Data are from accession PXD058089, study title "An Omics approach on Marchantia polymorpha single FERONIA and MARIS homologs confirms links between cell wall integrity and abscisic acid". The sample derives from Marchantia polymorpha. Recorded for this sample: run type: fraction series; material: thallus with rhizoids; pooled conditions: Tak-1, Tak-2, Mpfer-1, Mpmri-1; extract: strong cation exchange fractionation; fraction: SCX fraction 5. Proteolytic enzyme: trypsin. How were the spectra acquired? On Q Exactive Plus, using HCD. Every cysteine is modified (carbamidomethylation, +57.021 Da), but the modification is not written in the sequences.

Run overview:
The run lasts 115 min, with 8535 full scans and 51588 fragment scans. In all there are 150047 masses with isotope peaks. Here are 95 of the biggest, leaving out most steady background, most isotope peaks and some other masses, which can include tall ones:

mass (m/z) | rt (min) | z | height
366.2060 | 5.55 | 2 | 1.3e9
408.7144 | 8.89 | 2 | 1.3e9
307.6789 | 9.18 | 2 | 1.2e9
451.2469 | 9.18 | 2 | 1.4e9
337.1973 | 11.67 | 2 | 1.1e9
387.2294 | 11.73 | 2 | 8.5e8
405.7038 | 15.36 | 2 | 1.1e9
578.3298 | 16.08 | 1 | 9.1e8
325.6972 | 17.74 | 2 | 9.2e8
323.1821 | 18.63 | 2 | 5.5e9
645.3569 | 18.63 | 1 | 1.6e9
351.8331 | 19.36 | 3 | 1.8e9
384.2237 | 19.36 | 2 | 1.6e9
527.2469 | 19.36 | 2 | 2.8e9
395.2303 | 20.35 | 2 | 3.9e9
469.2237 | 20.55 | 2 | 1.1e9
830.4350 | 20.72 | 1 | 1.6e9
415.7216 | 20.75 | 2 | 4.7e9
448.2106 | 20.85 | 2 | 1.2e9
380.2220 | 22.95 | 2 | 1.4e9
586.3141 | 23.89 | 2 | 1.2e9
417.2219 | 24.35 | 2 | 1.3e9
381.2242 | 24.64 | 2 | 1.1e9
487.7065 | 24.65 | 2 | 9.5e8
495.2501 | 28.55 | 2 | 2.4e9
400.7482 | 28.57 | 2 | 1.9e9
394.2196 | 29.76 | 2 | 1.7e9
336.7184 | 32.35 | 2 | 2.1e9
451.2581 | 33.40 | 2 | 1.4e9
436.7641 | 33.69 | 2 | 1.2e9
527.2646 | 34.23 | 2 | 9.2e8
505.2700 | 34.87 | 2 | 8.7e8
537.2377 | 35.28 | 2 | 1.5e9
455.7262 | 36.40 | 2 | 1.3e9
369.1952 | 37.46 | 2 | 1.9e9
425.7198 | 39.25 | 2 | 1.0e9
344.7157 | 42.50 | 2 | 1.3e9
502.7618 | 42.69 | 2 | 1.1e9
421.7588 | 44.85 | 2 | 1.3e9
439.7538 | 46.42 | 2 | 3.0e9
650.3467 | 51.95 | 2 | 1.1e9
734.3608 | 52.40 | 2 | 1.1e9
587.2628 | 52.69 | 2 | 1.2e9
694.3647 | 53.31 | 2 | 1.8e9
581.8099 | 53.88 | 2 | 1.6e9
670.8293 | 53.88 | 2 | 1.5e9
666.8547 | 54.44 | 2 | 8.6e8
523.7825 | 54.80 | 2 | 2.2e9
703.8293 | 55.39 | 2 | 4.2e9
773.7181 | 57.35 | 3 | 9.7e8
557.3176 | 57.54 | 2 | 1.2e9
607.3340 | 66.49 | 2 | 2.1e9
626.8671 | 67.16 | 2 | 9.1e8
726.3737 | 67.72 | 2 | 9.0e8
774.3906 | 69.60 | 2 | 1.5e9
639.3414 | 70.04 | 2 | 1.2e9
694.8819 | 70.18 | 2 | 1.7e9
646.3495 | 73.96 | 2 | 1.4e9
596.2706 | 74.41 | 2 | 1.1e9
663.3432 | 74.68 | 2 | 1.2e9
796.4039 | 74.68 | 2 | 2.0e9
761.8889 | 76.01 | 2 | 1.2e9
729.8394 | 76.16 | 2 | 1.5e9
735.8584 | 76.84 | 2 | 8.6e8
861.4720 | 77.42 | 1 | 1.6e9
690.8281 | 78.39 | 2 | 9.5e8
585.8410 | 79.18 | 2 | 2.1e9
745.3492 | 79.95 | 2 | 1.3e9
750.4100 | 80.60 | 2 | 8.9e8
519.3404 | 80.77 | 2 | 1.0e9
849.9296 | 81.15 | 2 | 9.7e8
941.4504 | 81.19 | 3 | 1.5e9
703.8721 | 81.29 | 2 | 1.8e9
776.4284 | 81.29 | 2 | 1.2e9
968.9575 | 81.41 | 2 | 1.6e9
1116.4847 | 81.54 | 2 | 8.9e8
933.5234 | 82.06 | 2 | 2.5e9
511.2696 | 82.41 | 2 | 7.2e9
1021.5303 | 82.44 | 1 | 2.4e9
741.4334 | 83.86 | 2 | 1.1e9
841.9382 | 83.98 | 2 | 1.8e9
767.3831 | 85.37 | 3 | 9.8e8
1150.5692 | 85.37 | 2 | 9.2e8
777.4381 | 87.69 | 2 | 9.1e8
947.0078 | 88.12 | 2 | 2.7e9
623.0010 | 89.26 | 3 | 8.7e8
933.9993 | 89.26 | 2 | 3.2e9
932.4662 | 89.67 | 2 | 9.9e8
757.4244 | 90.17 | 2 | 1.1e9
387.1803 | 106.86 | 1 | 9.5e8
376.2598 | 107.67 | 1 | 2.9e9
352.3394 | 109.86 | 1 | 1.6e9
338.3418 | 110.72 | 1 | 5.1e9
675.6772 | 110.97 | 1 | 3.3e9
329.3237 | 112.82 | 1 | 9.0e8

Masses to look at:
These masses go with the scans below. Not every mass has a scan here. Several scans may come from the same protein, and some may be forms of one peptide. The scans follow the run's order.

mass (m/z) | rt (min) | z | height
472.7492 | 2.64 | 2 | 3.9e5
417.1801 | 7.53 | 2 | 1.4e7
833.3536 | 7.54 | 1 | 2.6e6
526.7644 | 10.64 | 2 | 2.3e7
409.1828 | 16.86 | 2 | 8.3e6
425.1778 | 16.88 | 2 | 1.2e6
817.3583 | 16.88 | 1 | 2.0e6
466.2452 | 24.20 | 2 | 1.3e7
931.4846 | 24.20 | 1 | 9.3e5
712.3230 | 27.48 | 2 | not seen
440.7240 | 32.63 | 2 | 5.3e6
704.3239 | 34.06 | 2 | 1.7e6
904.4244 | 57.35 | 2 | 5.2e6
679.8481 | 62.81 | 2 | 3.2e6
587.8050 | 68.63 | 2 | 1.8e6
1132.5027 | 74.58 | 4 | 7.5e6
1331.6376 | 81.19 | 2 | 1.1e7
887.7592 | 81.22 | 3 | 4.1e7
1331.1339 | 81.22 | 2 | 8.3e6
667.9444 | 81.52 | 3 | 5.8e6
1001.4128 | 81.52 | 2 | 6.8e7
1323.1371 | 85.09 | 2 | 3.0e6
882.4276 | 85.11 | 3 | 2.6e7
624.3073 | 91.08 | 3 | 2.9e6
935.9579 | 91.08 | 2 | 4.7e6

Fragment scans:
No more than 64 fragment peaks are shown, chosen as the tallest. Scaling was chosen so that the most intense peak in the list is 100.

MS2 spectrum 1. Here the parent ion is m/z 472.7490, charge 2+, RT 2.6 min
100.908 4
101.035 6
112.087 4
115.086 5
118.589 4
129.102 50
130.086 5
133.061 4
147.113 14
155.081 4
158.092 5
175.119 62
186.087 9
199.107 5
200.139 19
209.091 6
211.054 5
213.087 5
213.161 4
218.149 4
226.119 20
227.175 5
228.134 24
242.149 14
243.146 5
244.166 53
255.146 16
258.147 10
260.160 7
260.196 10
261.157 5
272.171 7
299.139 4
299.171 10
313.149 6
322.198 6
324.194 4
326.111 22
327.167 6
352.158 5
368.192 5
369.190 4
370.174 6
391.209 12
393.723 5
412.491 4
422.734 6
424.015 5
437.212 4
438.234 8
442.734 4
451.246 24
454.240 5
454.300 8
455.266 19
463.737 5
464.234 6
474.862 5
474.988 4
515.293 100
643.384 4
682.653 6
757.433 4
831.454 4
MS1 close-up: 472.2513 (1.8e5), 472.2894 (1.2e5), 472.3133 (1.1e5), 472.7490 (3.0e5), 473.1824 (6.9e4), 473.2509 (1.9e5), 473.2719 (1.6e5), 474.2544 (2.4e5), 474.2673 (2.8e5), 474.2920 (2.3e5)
Candidate sequences: unknown

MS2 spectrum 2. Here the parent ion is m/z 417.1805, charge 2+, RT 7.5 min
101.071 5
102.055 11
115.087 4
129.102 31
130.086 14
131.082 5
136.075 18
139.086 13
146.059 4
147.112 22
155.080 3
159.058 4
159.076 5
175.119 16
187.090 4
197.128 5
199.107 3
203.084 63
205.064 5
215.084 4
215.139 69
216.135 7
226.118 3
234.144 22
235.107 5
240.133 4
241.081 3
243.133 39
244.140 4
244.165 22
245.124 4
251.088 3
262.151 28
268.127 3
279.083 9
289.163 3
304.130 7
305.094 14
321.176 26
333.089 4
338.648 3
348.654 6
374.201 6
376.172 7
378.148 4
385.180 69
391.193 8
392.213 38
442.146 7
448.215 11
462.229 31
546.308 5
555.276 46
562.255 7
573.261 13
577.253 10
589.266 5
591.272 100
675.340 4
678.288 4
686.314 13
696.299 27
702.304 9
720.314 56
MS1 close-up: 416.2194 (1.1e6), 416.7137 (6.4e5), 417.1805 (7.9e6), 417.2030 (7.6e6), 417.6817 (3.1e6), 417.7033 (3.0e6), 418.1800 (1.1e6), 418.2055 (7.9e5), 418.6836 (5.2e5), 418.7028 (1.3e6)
Candidate sequences:
  M[+15.9949]MYASSK (90%)
  MM[+15.9949]YASSK (10%)
These differ only in where the modification sits.
From: ADF-H domain-containing protein (AXG93_2727s1120, A0A176VEX0)
Assignments, assuming the first: 385.180 [prec-CH4SO^2], 555.276 [y5], 392.213 [y4], 129.102 [y1-H2O], 321.176 [y3], 147.112 [y1], 234.144 [y2], 136.075 [immonium Y], 130.086 [y1-NH3], 686.314 [y6], 279.083 [b2], 216.135 [y2-H2O], 442.146 [b3], 374.201 [y4-H2O], 215.084 [b2-CH4SO], 378.148 [b3-CH4SO], 251.088 [a2]

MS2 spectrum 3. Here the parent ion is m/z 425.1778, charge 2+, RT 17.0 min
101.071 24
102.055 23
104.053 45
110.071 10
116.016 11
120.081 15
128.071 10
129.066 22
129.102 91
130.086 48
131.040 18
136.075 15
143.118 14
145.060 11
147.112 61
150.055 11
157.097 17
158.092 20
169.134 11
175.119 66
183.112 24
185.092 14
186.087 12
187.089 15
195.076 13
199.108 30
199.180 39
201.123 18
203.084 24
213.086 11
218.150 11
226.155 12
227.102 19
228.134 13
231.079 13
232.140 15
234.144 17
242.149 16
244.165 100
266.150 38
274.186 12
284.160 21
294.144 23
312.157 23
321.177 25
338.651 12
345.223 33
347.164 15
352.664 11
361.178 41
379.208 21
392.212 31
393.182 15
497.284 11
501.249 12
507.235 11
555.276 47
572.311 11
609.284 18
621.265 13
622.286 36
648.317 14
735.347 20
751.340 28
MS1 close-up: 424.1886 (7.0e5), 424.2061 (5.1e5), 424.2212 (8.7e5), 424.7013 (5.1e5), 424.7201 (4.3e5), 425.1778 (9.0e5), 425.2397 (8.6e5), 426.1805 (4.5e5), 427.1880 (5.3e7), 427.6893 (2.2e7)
Compared with scan 2, the neutral mass is about 15.99 Da heavier. The peaks in common include that scan's y1, y2, y3, y4 and y5.
Candidate sequences:
  M[+15.9949]M[+15.9949]YASSK (99%)
From: ADF-H domain-containing protein (AXG93_2727s1120, A0A176VEX0)
Assignments: 129.102 [y1-H2O], 147.112 [y1], 130.086 [y1-NH3], 555.276 [y5], 104.053 [immonium M], 392.212 [y4], 321.177 [y3], 234.144 [y2], 136.075 [immonium Y], 231.079 [b2-CH4SO]

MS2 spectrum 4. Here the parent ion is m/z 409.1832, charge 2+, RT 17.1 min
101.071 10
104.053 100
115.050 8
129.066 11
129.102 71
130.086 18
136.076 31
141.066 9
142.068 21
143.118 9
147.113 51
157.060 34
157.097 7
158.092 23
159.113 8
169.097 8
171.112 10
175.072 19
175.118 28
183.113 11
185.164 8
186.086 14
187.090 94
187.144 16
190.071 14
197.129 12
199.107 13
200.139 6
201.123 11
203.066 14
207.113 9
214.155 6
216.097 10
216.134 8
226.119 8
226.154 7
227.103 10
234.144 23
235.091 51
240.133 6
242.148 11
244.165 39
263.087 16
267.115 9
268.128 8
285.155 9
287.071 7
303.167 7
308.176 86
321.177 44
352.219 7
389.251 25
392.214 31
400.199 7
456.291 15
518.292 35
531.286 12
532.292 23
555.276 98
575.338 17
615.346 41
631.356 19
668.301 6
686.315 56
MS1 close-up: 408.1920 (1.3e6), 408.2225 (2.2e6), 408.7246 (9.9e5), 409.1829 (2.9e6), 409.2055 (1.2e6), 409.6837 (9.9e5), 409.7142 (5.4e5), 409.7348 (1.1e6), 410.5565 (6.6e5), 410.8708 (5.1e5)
Compared with scan 2, this peptide measures about 15.99 Da lighter. Shared peaks include scan 2's y1, y2, y3, y4, y5 and y6. Shifted by that mass: scan 2's b2 to 263.087.
Candidate sequences:
  MMYASSK (99%)
From: ADF-H domain-containing protein (AXG93_2727s1120, A0A176VEX0)
Assignments: 104.053 [immonium M], 555.276 [y5], 129.102 [y1-H2O], 686.315 [y6], 235.091 [a2], 147.113 [y1], 321.177 [y3], 392.214 [y4], 136.076 [immonium Y], 234.144 [y2], 130.086 [y1-NH3], 263.087 [b2], 216.134 [y2-H2O], 303.167 [y3-H2O], 668.301 [y6-H2O]

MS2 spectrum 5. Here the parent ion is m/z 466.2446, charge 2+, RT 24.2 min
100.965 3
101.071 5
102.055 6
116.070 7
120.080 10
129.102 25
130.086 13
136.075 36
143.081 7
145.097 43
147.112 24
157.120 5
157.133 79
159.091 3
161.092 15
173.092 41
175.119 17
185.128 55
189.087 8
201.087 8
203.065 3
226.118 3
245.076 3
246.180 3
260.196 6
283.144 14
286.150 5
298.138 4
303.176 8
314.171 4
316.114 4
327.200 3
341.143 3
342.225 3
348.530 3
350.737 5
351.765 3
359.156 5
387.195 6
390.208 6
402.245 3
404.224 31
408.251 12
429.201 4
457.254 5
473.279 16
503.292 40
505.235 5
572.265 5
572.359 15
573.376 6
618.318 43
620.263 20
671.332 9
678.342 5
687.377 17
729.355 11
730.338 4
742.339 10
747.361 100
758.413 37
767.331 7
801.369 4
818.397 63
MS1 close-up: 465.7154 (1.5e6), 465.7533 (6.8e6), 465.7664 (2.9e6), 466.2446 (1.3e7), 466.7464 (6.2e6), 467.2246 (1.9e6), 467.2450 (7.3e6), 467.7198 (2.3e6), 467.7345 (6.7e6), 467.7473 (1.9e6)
Candidate sequences:
  LAEDVTQR (99%)
From: Acyl-coenzyme A oxidase (AXG93_1154s1820, A0A176WTU5)
Assignments: 747.361 [y6], 157.133 [a2], 818.397 [y7], 185.128 [b2], 618.318 [y5], 503.292 [y4], 404.224 [y3], 175.119 [y1], 729.355 [y6-H2O], 201.087 [internal AE], 303.176 [y2], 102.055 [immonium E], 387.195 [y3-NH3], 286.150 [y2-NH3], 101.071 [immonium Q], 314.171 [b3], 429.201 [b4], 730.338 [y6-NH3], 801.369 [y7-NH3], 316.114 [internal AED], 245.076 [internal ED]
Probable co-eluting peptide: TAADVAQVR, charge 2, m/z 465.75; its peaks: 173.092 [b2], 359.156 [b4], 402.245 [y3], 473.279 [y4], 687.377 [y6], 758.413 [y7]

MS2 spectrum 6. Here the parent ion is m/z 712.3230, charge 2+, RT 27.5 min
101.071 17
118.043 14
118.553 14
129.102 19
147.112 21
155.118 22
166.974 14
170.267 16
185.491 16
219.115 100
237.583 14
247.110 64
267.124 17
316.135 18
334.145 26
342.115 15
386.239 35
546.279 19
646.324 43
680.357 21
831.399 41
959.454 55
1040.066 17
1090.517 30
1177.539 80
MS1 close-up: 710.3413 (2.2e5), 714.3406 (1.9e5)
Candidate sequences:
  M[+15.9949]VSMQNAAQNGTR (90%)
From: Uncharacterized protein (Mp_5g03800, A0AAF6BEN3)
Assignments: 219.115 [a2], 1177.539 [y11], 247.110 [b2], 959.454 [y9], 646.324 [y6], 831.399 [y8], 1090.517 [y10], 334.145 [b3], 316.135 [b3-H2O], 101.071 [immonium Q]

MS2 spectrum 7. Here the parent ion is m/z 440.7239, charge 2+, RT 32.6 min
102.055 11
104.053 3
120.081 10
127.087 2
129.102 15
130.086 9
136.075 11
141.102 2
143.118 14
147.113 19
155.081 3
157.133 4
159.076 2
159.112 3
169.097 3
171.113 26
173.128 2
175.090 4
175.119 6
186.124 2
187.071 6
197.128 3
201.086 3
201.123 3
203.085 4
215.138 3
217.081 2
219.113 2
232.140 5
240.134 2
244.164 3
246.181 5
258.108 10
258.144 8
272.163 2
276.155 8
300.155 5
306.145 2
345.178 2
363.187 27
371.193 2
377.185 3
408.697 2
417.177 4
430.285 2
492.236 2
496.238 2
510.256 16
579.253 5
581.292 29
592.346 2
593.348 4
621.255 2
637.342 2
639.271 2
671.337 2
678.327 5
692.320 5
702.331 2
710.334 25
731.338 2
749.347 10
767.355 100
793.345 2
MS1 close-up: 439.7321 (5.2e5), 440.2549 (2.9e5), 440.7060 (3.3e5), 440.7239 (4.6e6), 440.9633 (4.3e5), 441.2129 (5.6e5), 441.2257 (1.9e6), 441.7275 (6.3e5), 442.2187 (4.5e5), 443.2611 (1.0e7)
Candidate sequences:
  LGEAFSEK (99%)
From: Acyl-coenzyme A oxidase (AXG93_1154s1820, A0A176WTU5)
Assignments: 767.355 [y7], 581.292 [y5], 363.187 [y3], 171.113 [b2], 710.334 [y6], 147.113 [y1], 510.256 [y4], 129.102 [y1-H2O], 143.118 [a2], 102.055 [immonium E], 258.108 [internal GEA], 749.347 [y7-H2O], 120.081 [immonium F], 130.086 [y1-NH3], 276.155 [y2], 258.144 [y2-H2O], 187.071 [internal GE], 692.320 [y6-H2O], 300.155 [b3], 201.086 [internal EA], 217.081 [internal SE], 219.113 [internal AF], 345.178 [y3-H2O], 306.145 [internal AFS], 371.193 [b4], 272.163 [a3], 159.076 [internal GE-CO]

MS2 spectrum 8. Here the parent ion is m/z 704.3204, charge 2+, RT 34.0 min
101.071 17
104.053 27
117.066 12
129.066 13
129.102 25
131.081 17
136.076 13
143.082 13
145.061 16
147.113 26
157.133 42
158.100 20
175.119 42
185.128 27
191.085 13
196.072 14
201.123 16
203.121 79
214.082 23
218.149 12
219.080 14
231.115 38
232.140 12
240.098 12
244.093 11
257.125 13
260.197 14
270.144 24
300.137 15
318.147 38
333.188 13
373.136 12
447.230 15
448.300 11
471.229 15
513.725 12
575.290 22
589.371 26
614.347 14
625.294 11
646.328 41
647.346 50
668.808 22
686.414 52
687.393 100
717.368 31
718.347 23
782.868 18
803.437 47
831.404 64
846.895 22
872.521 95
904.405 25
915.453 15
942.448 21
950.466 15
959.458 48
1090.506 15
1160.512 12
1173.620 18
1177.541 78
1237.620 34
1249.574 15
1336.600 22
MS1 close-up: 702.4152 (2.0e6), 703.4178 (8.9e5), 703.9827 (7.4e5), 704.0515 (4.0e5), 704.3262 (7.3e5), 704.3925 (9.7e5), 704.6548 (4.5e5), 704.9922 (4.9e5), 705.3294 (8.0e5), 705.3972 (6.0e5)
Compared with scan 6, the neutral mass is about 16.01 Da lighter. The peaks in common include scan 6's y6, y8, y9, y10 and y11. Moved by the same mass: that scan's b3 to 318.147.
Candidate sequences:
  MVSMQNAAQNGTR (90%)
From: Uncharacterized protein (Mp_5g03800, A0AAF6BEN3)
Assignments: 203.121 [a2], 1177.541 [y11], 831.404 [y8], 959.458 [y9], 175.119 [y1], 646.328 [y6], 231.115 [b2], 318.147 [b3], 717.368 [y7], 104.053 [immonium M], 575.290 [y5], 942.448 [y9-NH3], 101.071 [immonium Q], 471.229 [y9-H2O^2], 1090.506 [y10], 300.137 [b3-H2O], 447.230 [y4], 333.188 [y3], 257.125 [internal NAA], 1160.512 [y11-NH3]

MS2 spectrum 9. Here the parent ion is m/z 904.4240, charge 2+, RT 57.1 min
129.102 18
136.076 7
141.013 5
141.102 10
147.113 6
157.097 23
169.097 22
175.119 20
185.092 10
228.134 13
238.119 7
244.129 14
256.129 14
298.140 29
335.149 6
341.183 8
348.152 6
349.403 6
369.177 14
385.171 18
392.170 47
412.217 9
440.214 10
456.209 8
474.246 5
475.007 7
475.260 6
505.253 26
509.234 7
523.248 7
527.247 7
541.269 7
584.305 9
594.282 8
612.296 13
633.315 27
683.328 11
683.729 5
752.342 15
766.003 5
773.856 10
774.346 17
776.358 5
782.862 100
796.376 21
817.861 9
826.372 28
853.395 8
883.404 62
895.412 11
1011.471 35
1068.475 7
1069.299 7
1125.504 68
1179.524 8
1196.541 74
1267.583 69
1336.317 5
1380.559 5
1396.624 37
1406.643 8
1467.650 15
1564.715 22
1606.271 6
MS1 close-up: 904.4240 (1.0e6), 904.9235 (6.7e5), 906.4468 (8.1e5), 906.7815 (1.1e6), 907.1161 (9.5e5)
Candidate sequences:
  GVSPAEAANQSYQLGCR (99%)
From: Acyl-coenzyme A oxidase (AXG93_1154s1820, A0A176WTU5)
Assignments: 782.862 [y14^2], 1196.541 [y10], 1267.583 [y11], 1125.504 [y9], 883.404 [y7], 392.170 [y3], 1396.624 [y12], 1011.471 [y8], 298.140 [internal PAE], 826.372 [y15^2], 633.315 [y5], 505.253 [y4], 157.097 [b2], 169.097 [internal PA], 1564.715 [y14], 796.376 [y6], 175.119 [y1], 129.102 [a2], 385.171 [internal SPAE], 774.346 [y14-NH3^2], 1467.650 [y13], 369.177 [internal PAEA], 244.129 [b3], 256.129 [internal SPA], 612.296 [b7], 895.412 [prec-H2O^2], 683.328 [b8], 141.102 [internal PA-CO], 440.214 [internal PAEAA], 773.856 [y14-H2O^2], 185.092 [internal SP], 817.861 [y15-NH3^2], 412.217 [b5], 584.305 [a7], 1179.524 [y10-NH3], 594.282 [b7-H2O], 341.183 [b4], 541.269 [b6], 136.076 [immonium Y], 238.119 [internal SPA-H2O], 523.248 [b6-H2O], 335.149 [y2]

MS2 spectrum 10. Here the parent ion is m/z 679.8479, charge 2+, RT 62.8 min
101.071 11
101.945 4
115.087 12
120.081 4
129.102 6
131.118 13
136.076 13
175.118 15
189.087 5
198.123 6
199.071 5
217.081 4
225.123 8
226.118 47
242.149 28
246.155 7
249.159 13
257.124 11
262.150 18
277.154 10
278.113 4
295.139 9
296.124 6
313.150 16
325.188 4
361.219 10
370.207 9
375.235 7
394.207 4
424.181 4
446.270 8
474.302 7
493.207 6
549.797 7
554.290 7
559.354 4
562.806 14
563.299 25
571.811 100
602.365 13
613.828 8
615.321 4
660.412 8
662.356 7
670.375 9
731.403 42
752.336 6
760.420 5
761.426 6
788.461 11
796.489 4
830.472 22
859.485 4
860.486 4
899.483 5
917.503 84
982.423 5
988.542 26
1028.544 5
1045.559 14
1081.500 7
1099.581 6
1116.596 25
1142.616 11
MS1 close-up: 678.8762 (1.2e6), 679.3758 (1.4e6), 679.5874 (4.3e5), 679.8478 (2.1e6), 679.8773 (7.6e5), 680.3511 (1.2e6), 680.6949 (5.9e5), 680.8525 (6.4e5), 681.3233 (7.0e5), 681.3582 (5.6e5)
Candidate sequences:
  ESPQSVEQLVSR (99%)
From: Uncharacterized protein (Mp_5g03800, A0AAF6BEN3)
Assignments: 571.811 [y10^2], 917.503 [y8], 226.118 [internal PQ], 731.403 [y6], 242.149 [internal QL], 563.299 [y10-NH3^2], 830.472 [y7], 262.150 [y2], 313.150 [internal SPQ], 175.118 [y1], 1045.559 [y9], 562.806 [y10-H2O^2], 602.365 [y5], 101.071 [immonium Q], 1142.616 [y10], 361.219 [y3], 295.139 [internal SPQ-H2O], 474.302 [y4], 198.123 [internal PQ-CO], 296.124 [b3-H2O], 199.071 [b2-H2O], 189.087 [a2], 424.181 [b4-H2O], 217.081 [b2], 615.321 [y11^2]

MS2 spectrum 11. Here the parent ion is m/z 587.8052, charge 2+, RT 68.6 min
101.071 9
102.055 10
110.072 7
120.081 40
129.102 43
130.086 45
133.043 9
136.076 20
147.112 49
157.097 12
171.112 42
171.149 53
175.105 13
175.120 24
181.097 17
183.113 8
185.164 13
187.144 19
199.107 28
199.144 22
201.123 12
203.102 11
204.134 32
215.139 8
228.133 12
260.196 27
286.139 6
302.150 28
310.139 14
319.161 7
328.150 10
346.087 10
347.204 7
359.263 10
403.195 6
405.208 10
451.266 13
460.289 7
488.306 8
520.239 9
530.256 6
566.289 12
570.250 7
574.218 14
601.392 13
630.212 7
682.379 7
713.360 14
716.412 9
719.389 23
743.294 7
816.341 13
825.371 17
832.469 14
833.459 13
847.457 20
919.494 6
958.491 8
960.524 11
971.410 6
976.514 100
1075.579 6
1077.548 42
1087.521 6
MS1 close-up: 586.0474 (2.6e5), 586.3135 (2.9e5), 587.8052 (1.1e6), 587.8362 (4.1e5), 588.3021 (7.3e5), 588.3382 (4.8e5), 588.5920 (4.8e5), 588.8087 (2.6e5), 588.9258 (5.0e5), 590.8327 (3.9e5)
Candidate sequences:
  PTEMDIEVIK (99%)
From: ADF-H domain-containing protein (AXG93_2727s1120, A0A176VEX0)
Assignments: 147.112 [y1], 130.086 [y1-NH3], 129.102 [y1-H2O], 1077.548 [y9], 171.112 [a2], 199.107 [b2], 260.196 [y2], 847.457 [y7], 181.097 [b2-H2O], 574.218 [b5], 310.139 [b3-H2O], 816.341 [b7], 601.392 [y5], 102.055 [immonium E], 359.263 [y3], 328.150 [b3], 716.412 [y6], 488.306 [y4], 958.491 [y8-H2O]

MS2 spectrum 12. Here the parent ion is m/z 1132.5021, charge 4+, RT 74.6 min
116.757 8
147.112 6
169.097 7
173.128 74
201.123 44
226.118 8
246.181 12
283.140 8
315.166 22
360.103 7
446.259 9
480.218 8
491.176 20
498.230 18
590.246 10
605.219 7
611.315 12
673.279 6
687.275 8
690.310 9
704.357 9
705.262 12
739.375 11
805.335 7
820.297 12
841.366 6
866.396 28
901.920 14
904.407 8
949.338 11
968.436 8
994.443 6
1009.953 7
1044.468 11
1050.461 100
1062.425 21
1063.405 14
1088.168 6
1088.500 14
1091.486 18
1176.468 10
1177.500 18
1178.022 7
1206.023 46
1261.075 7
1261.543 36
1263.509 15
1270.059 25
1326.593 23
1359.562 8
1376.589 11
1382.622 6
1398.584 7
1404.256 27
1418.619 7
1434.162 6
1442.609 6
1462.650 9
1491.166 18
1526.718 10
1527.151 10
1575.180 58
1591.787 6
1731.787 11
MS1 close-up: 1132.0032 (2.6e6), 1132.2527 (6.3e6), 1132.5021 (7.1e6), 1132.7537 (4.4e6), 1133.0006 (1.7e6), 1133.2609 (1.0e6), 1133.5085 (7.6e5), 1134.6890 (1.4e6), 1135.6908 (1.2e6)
Candidate sequences: none found

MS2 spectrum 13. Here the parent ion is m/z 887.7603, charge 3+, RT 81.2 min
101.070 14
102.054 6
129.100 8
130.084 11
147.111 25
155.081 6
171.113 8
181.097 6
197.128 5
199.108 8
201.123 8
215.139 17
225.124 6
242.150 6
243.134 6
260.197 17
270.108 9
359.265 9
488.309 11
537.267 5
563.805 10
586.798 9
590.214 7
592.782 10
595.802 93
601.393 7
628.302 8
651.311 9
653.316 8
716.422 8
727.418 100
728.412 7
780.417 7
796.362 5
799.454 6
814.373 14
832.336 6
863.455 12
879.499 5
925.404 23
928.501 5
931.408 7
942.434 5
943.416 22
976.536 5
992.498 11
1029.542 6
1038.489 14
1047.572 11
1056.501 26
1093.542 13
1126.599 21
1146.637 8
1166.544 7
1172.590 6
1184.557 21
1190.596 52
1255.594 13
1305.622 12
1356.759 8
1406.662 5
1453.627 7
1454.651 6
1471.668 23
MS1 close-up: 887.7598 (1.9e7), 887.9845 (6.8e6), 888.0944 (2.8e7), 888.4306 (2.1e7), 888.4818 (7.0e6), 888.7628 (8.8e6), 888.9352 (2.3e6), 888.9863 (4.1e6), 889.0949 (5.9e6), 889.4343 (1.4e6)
Against scan 11, this peptide measures about 1486.66 Da heavier. Recurring here: scan 11's y1, y2, y3, y4, y5 and y6.
Candidate sequences:
  ELDGVHYELQATDPTEM[+15.9949]DIEVIK (99%)
From: ADF-H domain-containing protein (AXG93_2727s1120, A0A176VEX0)
Assignments: 595.802 [y10^2], 1190.596 [y10], 1056.501 [b9], 147.111 [y1], 1471.668 [b13], 925.404 [b8-H2O], 943.416 [b8], 1184.557 [b10], 1126.599 [y10-CH4SO], 215.139 [a2], 260.197 [y2], 1038.489 [b9-H2O], 101.070 [immonium Q], 814.373 [b7], 1255.594 [b11], 1093.542 [y9], 863.455 [y7], 1305.622 [y11], 992.498 [y8], 130.084 [y1-NH3], 488.309 [y4], 592.782 [b10^2], 563.805 [y10-CH4SO^2], 651.311 [b6], 359.265 [y3], 586.798 [y10-H2O^2], 199.108 [internal PT], 171.113 [internal PT-CO], 628.302 [b11^2], 129.100 [y1-H2O], 653.316 [y11^2], 716.422 [y6], 590.214 [internal PTEM[+15.9949]D], 601.393 [y5], 1166.544 [b10-H2O], 243.134 [b2], 242.150 [internal LQ], 181.097 [internal PT-H2O], 102.054 [a1], 225.124 [b2-H2O], 799.454 [y7-CH4SO], 1454.651 [b13-NH3], 1172.590 [y10-H2O], 1029.542 [y9-CH4SO], 796.362 [b7-H2O], 928.501 [y8-CH4SO], 1406.662 [y12]

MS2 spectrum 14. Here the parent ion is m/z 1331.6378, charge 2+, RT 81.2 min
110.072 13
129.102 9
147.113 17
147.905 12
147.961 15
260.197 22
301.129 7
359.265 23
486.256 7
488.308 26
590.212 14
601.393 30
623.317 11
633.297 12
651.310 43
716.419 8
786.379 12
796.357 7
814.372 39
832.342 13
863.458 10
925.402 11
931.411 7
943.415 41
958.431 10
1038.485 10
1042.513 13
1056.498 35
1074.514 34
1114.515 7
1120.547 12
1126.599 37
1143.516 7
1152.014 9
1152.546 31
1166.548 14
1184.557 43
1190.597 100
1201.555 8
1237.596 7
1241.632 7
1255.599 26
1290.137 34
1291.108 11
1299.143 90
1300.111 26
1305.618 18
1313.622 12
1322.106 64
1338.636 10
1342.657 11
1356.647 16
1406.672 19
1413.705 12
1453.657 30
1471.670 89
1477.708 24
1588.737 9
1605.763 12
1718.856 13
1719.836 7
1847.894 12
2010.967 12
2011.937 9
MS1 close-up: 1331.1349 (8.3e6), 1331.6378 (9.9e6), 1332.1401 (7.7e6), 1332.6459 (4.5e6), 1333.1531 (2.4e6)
Candidate sequences:
  ELDGVHYELQATDPTEM[+15.9949]DIEVIK via the M+1 peak (99%)
From: ADF-H domain-containing protein (AXG93_2727s1120, A0A176VEX0)
Assignments: 1190.597 [y10], 1299.143 [prec-CH4SO^2], 1471.670 [b13], 1184.557 [b10], 651.310 [b6], 943.415 [b8], 814.372 [b7], 1126.599 [y10-CH4SO], 1056.498 [b9], 1074.514 [y18^2], 601.393 [y5], 1453.657 [b13-H2O], 488.308 [y4], 1255.599 [b11], 1477.708 [y13], 359.265 [y3], 260.197 [y2], 1406.672 [y12], 1305.618 [y11], 147.113 [y1], 1356.647 [b12], 590.212 [internal PTEM[+15.9949]D], 1166.548 [b10-H2O], 1718.856 [y15], 110.072 [immonium H], 1042.513 [y18-CH4SO^2], 633.297 [b6-H2O], 1847.894 [y16], 786.379 [a7], 2010.967 [y17], 1413.705 [y13-CH4SO], 1605.763 [y14], 623.317 [a6], 925.402 [b8-H2O], 1338.636 [b12-H2O], 1038.485 [b9-H2O], 863.458 [y7], 1152.014 [b20^2], 1588.737 [y14-NH3], 129.102 [y1-H2O], 716.419 [y6], 796.357 [b7-H2O], 1241.632 [y11-CH4SO], 1237.596 [b11-H2O], 301.129 [internal HY]

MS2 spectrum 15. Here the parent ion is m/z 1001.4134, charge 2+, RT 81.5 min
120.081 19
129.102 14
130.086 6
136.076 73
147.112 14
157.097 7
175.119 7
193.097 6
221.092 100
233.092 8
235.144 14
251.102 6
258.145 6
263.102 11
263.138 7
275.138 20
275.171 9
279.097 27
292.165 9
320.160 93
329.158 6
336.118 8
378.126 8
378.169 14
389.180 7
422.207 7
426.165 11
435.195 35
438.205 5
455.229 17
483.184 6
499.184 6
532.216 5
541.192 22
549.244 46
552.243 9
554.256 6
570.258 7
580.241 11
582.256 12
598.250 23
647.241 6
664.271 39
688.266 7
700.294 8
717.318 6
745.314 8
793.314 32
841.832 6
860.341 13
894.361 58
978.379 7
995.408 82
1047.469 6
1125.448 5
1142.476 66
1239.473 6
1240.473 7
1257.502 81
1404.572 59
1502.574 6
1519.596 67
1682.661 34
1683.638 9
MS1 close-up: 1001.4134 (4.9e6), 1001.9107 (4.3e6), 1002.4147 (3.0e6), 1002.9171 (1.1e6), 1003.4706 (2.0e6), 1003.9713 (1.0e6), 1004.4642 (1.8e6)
Candidate sequences:
  YGVYDFDFTTEDNCQK (99%)
From: ADF-H domain-containing protein (AXG93_2727s1120, A0A176VEX0)
Assignments: 221.092 [b2], 320.160 [b3], 995.408 [y8], 1257.502 [y10], 136.076 [immonium Y], 1519.596 [y12], 1142.476 [y9], 1404.572 [y11], 894.361 [y7], 549.244 [y4], 664.271 [y5], 1682.661 [y13], 793.314 [y6], 279.097 [internal YD], 598.250 [b5], 541.192 [internal YDFD], 120.081 [immonium F], 129.102 [y1-H2O], 147.112 [y1], 235.144 [internal VY-CO], 860.341 [b7], 580.241 [b5-H2O], 263.102 [internal DF], 426.165 [internal YDF], 292.165 [a3], 275.171 [y2], 378.126 [internal DFD], 745.314 [b6], 570.258 [a5], 978.379 [y8-NH3], 1240.473 [y10-NH3], 157.097 [internal GV], 263.138 [internal VY], 258.145 [y2-NH3], 251.102 [internal YD-CO], 1502.574 [y12-NH3], 647.241 [y5-NH3], 841.832 [y13^2], 193.097 [a2], 717.318 [a6], 130.086 [y1-NH3], 1125.448 [y9-NH3], 532.216 [y4-NH3]

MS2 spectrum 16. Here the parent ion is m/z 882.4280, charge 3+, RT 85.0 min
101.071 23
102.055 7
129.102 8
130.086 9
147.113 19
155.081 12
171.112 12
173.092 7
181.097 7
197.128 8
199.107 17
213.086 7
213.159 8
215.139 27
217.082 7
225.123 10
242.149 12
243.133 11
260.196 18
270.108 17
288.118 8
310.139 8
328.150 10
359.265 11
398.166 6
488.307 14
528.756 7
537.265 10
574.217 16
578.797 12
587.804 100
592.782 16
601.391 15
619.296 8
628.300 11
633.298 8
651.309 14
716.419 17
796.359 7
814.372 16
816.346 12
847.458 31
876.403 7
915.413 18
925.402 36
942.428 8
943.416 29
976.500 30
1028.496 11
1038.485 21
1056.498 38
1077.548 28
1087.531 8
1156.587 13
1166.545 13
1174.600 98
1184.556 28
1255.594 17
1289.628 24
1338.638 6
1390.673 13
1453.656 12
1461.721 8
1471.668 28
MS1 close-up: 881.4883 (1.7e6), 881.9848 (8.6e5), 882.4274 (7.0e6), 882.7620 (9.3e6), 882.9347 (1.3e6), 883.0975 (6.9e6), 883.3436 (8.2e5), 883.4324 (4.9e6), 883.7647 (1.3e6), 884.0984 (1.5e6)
Compared with scan 13, the neutral mass is about 16.00 Da lighter. Shared peaks include scan 13's b11^2, b13, y1, y2, y3, y4, y5 and y6. Moved by the same mass, divided by the ion's charge: that scan's y7 to 847.458, y8 to 976.500, y9 to 1077.548, y10 to 1174.600, y10^2 to 587.804.
Candidate sequences:
  ELDGVHYELQATDPTEMDIEVIK (99%)
From: ADF-H domain-containing protein (AXG93_2727s1120, A0A176VEX0)
Assignments: 587.804 [y10^2], 1174.600 [y10], 1056.498 [b9], 925.402 [b8-H2O], 847.458 [y7], 976.500 [y8], 943.416 [b8], 1077.548 [y9], 1184.556 [b10], 1471.668 [b13], 215.139 [a2], 1289.628 [y11], 101.071 [immonium Q], 1038.485 [b9-H2O], 147.113 [y1], 260.196 [y2], 915.413 [a8], 1255.594 [b11], 716.419 [y6], 199.107 [internal PT], 270.108 [internal ATD-H2O], 814.372 [b7], 574.217 [internal PTEMD], 592.782 [b10^2], 601.391 [y5], 488.307 [y4], 651.309 [b6], 1156.587 [y10-H2O], 1166.545 [b10-H2O], 1390.673 [y12], 242.149 [internal LQ], 155.081 [internal AT-H2O], 171.112 [internal PT-CO], 1453.656 [b13-H2O], 578.797 [y10-H2O^2], 359.265 [y3], 243.133 [b2], 628.300 [b11^2], 1028.496 [a9], 225.123 [b2-H2O], 328.150 [internal PTE], 130.086 [y1-NH3], 129.102 [y1-H2O], 310.139 [internal PTE-H2O], 633.298 [b6-H2O], 213.159 [internal VI], 619.296 [b11-H2O^2], 1461.721 [y13], 288.118 [internal ATD], 181.097 [internal PT-H2O], 796.359 [b7-H2O], 213.086 [internal DP], 102.055 [a1], 217.082 [internal TD], 173.092 [internal AT], 528.756 [b9^2], 1338.638 [b12-H2O]

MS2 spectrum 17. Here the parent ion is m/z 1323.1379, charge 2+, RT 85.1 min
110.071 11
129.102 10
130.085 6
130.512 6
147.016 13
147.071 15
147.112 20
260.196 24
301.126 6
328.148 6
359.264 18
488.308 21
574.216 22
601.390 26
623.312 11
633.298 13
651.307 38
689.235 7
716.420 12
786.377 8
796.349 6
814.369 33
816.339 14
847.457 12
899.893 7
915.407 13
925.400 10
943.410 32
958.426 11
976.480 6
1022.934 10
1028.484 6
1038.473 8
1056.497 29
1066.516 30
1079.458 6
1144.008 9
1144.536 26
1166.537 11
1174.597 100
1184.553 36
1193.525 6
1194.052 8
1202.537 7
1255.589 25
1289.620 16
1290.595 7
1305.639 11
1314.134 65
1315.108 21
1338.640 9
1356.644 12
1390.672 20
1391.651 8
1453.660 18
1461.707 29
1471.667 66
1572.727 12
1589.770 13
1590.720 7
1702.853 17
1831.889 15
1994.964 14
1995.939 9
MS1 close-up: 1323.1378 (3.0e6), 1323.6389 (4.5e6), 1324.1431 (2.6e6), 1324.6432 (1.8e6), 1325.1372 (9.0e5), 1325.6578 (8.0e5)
The same neutral mass as scan 16, at another charge and at about the same time. Shared peaks include scan 16's y4, y5, y6, y7, y10, y11, y12 and y13.
Candidate sequences:
  ELDGVHYELQATDPTEMDIEVIK (99%)
From: ADF-H domain-containing protein (AXG93_2727s1120, A0A176VEX0)
Assignments: 1174.597 [y10], 1471.667 [b13], 1314.134 [prec-H2O^2], 651.307 [b6], 1184.553 [b10], 814.369 [b7], 943.410 [b8], 1066.516 [y18^2], 1056.497 [b9], 1461.707 [y13], 601.390 [y5], 1255.589 [b11], 260.196 [y2], 574.216 [internal PTEMD], 488.308 [y4], 147.112 [y1], 1390.672 [y12], 359.264 [y3], 1453.660 [b13-H2O], 1702.853 [y15], 1289.620 [y11], 1831.889 [y16], 1994.964 [y17], 1589.770 [y14], 633.298 [b6-H2O], 716.420 [y6], 1572.727 [y14-NH3], 847.457 [y7], 1356.644 [b12], 110.071 [immonium H], 623.312 [a6], 1166.537 [b10-H2O], 925.400 [b8-H2O], 1022.934 [b18^2], 129.102 [y1-H2O], 1338.640 [b12-H2O], 1144.008 [b20^2], 786.377 [y14-H2O^2], 1038.473 [b9-H2O], 328.148 [internal PTE], 301.126 [internal HY], 1193.525 [b21^2], 130.085 [y1-NH3], 796.349 [b7-H2O]

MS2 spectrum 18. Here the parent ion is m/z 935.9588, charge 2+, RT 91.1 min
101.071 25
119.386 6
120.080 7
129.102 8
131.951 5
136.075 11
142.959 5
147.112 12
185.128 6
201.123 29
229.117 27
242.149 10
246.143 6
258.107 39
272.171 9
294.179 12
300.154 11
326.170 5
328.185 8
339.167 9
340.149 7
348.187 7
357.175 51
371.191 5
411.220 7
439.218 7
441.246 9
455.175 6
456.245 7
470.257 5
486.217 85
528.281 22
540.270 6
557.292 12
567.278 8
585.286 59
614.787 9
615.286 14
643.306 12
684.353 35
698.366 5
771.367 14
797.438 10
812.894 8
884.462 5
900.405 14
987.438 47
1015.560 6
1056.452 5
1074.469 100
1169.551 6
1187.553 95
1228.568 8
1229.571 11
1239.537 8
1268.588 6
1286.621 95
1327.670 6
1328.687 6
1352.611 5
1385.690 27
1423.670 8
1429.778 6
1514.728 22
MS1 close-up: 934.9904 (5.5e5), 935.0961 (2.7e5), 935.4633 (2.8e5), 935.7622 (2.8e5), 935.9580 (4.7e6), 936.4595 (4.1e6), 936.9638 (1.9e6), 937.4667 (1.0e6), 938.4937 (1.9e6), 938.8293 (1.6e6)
Candidate sequences:
  DLQEVVLSSEQDSFFK (99%)
From: Uncharacterized protein (Mp_5g03800, A0AAF6BEN3)
Assignments: 1074.469 [y9], 1187.553 [y10], 1286.621 [y11], 486.217 [b4], 585.286 [b5], 357.175 [b3], 987.438 [y8], 258.107 [internal QE], 684.353 [b6], 201.123 [a2], 1385.690 [y12], 229.117 [b2], 101.071 [immonium Q], 528.281 [y4], 1514.728 [y13], 900.405 [y7], 771.367 [y6], 557.292 [a5], 643.306 [y5], 294.179 [y2], 147.112 [y1], 797.438 [b7], 242.149 [internal LQ], 339.167 [b3-H2O], 441.246 [y3], 328.185 [internal EVV], 567.278 [b5-H2O], 812.894 [y14-H2O^2], 129.102 [y1-H2O], 120.080 [immonium F], 456.245 [internal QEVV], 340.149 [b3-NH3], 1169.551 [y10-H2O], 470.257 [internal LQEV], 1056.452 [y9-H2O], 884.462 [b8], 371.191 [internal LQE]

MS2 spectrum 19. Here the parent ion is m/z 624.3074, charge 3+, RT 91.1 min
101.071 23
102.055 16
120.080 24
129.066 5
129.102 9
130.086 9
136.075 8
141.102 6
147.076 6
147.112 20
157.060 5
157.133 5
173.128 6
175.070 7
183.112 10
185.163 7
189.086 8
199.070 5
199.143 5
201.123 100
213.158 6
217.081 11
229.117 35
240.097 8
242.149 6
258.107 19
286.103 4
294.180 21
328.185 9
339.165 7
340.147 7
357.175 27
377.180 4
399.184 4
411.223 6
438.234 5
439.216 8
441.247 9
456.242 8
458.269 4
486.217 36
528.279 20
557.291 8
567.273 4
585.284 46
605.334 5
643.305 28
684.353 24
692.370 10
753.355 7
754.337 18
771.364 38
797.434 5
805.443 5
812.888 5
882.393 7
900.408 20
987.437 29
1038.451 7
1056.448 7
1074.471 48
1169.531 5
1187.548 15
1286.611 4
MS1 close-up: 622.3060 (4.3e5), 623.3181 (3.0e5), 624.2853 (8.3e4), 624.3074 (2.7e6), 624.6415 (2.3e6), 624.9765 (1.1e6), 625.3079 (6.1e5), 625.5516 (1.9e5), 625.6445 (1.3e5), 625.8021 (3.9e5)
The same neutral mass as scan 18, in a different charge state and at about the same time. Shared peaks include scan 18's y4, y5, y6, y7, y8, y9, y10 and y11.
Candidate sequences:
  DLQEVVLSSEQDSFFK (99%)
From: Uncharacterized protein (Mp_5g03800, A0AAF6BEN3)
Assignments: 201.123 [a2], 1074.471 [y9], 585.284 [b5], 771.364 [y6], 486.217 [b4], 229.117 [b2], 987.437 [y8], 643.305 [y5], 357.175 [b3], 684.353 [b6], 120.080 [immonium F], 101.071 [immonium Q], 294.180 [y2], 147.112 [y1], 528.279 [y4], 900.408 [y7], 258.107 [internal QE], 754.337 [y6-NH3], 102.055 [immonium E], 1187.548 [y10], 217.081 [internal SE], 328.185 [internal EVV], 130.086 [y1-NH3], 441.247 [y3], 129.102 [y1-H2O], 557.291 [a5], 456.242 [internal QEVV], 240.097 [internal QE-H2O], 189.086 [internal SE-CO], 185.163 [internal VL-CO], 882.393 [y7-H2O], 339.165 [b3-H2O], 175.070 [internal SS], 340.147 [b3-NH3], 753.355 [y6-H2O], 147.076 [internal SS-CO], 213.158 [internal VL], 242.149 [internal LQ], 812.888 [y14-H2O^2], 199.070 [internal SE-H2O], 797.434 [b7], 157.060 [internal SS-H2O], 199.143 [internal VV], 1286.611 [y11], 377.180 [y6-H2O^2], 567.273 [b5-H2O]

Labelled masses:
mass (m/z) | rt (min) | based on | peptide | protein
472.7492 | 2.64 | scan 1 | unlabelled | -
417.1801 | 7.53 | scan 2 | M[+15.9949]MYASSK (site uncertain) | ADF-H domain-containing protein (A0A176VEX0)
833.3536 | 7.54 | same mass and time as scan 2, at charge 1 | M[+15.9949]MYASSK (site uncertain) | ADF-H domain-containing protein (A0A176VEX0)
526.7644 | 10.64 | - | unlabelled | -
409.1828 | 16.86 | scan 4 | MMYASSK | ADF-H domain-containing protein (A0A176VEX0)
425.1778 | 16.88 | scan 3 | M[+15.9949]M[+15.9949]YASSK | ADF-H domain-containing protein (A0A176VEX0)
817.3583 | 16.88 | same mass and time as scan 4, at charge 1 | MMYASSK | ADF-H domain-containing protein (A0A176VEX0)
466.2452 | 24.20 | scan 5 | LAEDVTQR | Acyl-coenzyme A oxidase (A0A176WTU5)
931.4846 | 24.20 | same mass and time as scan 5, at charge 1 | LAEDVTQR | Acyl-coenzyme A oxidase (A0A176WTU5)
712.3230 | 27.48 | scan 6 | M[+15.9949]VSMQNAAQNGTR | Uncharacterized protein (A0AAF6BEN3)
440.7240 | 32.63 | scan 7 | LGEAFSEK | Acyl-coenzyme A oxidase (A0A176WTU5)
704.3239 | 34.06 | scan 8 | MVSMQNAAQNGTR | Uncharacterized protein (A0AAF6BEN3)
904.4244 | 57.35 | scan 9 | GVSPAEAANQSYQLGCR | Acyl-coenzyme A oxidase (A0A176WTU5)
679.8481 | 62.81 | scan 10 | ESPQSVEQLVSR | Uncharacterized protein (A0AAF6BEN3)
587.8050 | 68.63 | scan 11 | PTEMDIEVIK | ADF-H domain-containing protein (A0A176VEX0)
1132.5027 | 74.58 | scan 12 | unlabelled | -
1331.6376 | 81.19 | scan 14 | ELDGVHYELQATDPTEM[+15.9949]DIEVIK via the M+1 peak | ADF-H domain-containing protein (A0A176VEX0)
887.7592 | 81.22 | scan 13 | ELDGVHYELQATDPTEM[+15.9949]DIEVIK | ADF-H domain-containing protein (A0A176VEX0)
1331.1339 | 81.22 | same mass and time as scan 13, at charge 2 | ELDGVHYELQATDPTEM[+15.9949]DIEVIK | ADF-H domain-containing protein (A0A176VEX0)
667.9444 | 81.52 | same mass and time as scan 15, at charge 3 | YGVYDFDFTTEDNCQK | ADF-H domain-containing protein (A0A176VEX0)
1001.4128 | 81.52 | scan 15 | YGVYDFDFTTEDNCQK | ADF-H domain-containing protein (A0A176VEX0)
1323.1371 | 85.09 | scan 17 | ELDGVHYELQATDPTEMDIEVIK | ADF-H domain-containing protein (A0A176VEX0)
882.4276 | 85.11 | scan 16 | ELDGVHYELQATDPTEMDIEVIK | ADF-H domain-containing protein (A0A176VEX0)
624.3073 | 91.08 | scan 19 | DLQEVVLSSEQDSFFK | Uncharacterized protein (A0AAF6BEN3)
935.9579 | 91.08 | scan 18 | DLQEVVLSSEQDSFFK | Uncharacterized protein (A0AAF6BEN3)

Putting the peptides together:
- Scans 2, 3, 4, 11, 13, 14, 15, 16 and 17: 4 peptides of ADF-H domain-containing protein (AXG93_2727s1120, A0A176VEX0). These scans cover residues 115-130, 158-164 and 170-192 of its 196 residues.
- Scans 5, 7 and 9: 3 peptides of Acyl-coenzyme A oxidase (AXG93_1154s1820, A0A176WTU5). These scans cover residues 543-550 and 554-578 of its 678 residues.
- Scans 6, 8, 10, 18 and 19: 3 peptides of Uncharacterized protein (Mp_5g03800, A0AAF6BEN3). These scans cover residues 265-280, 404-415 and 522-534 of its 568 residues.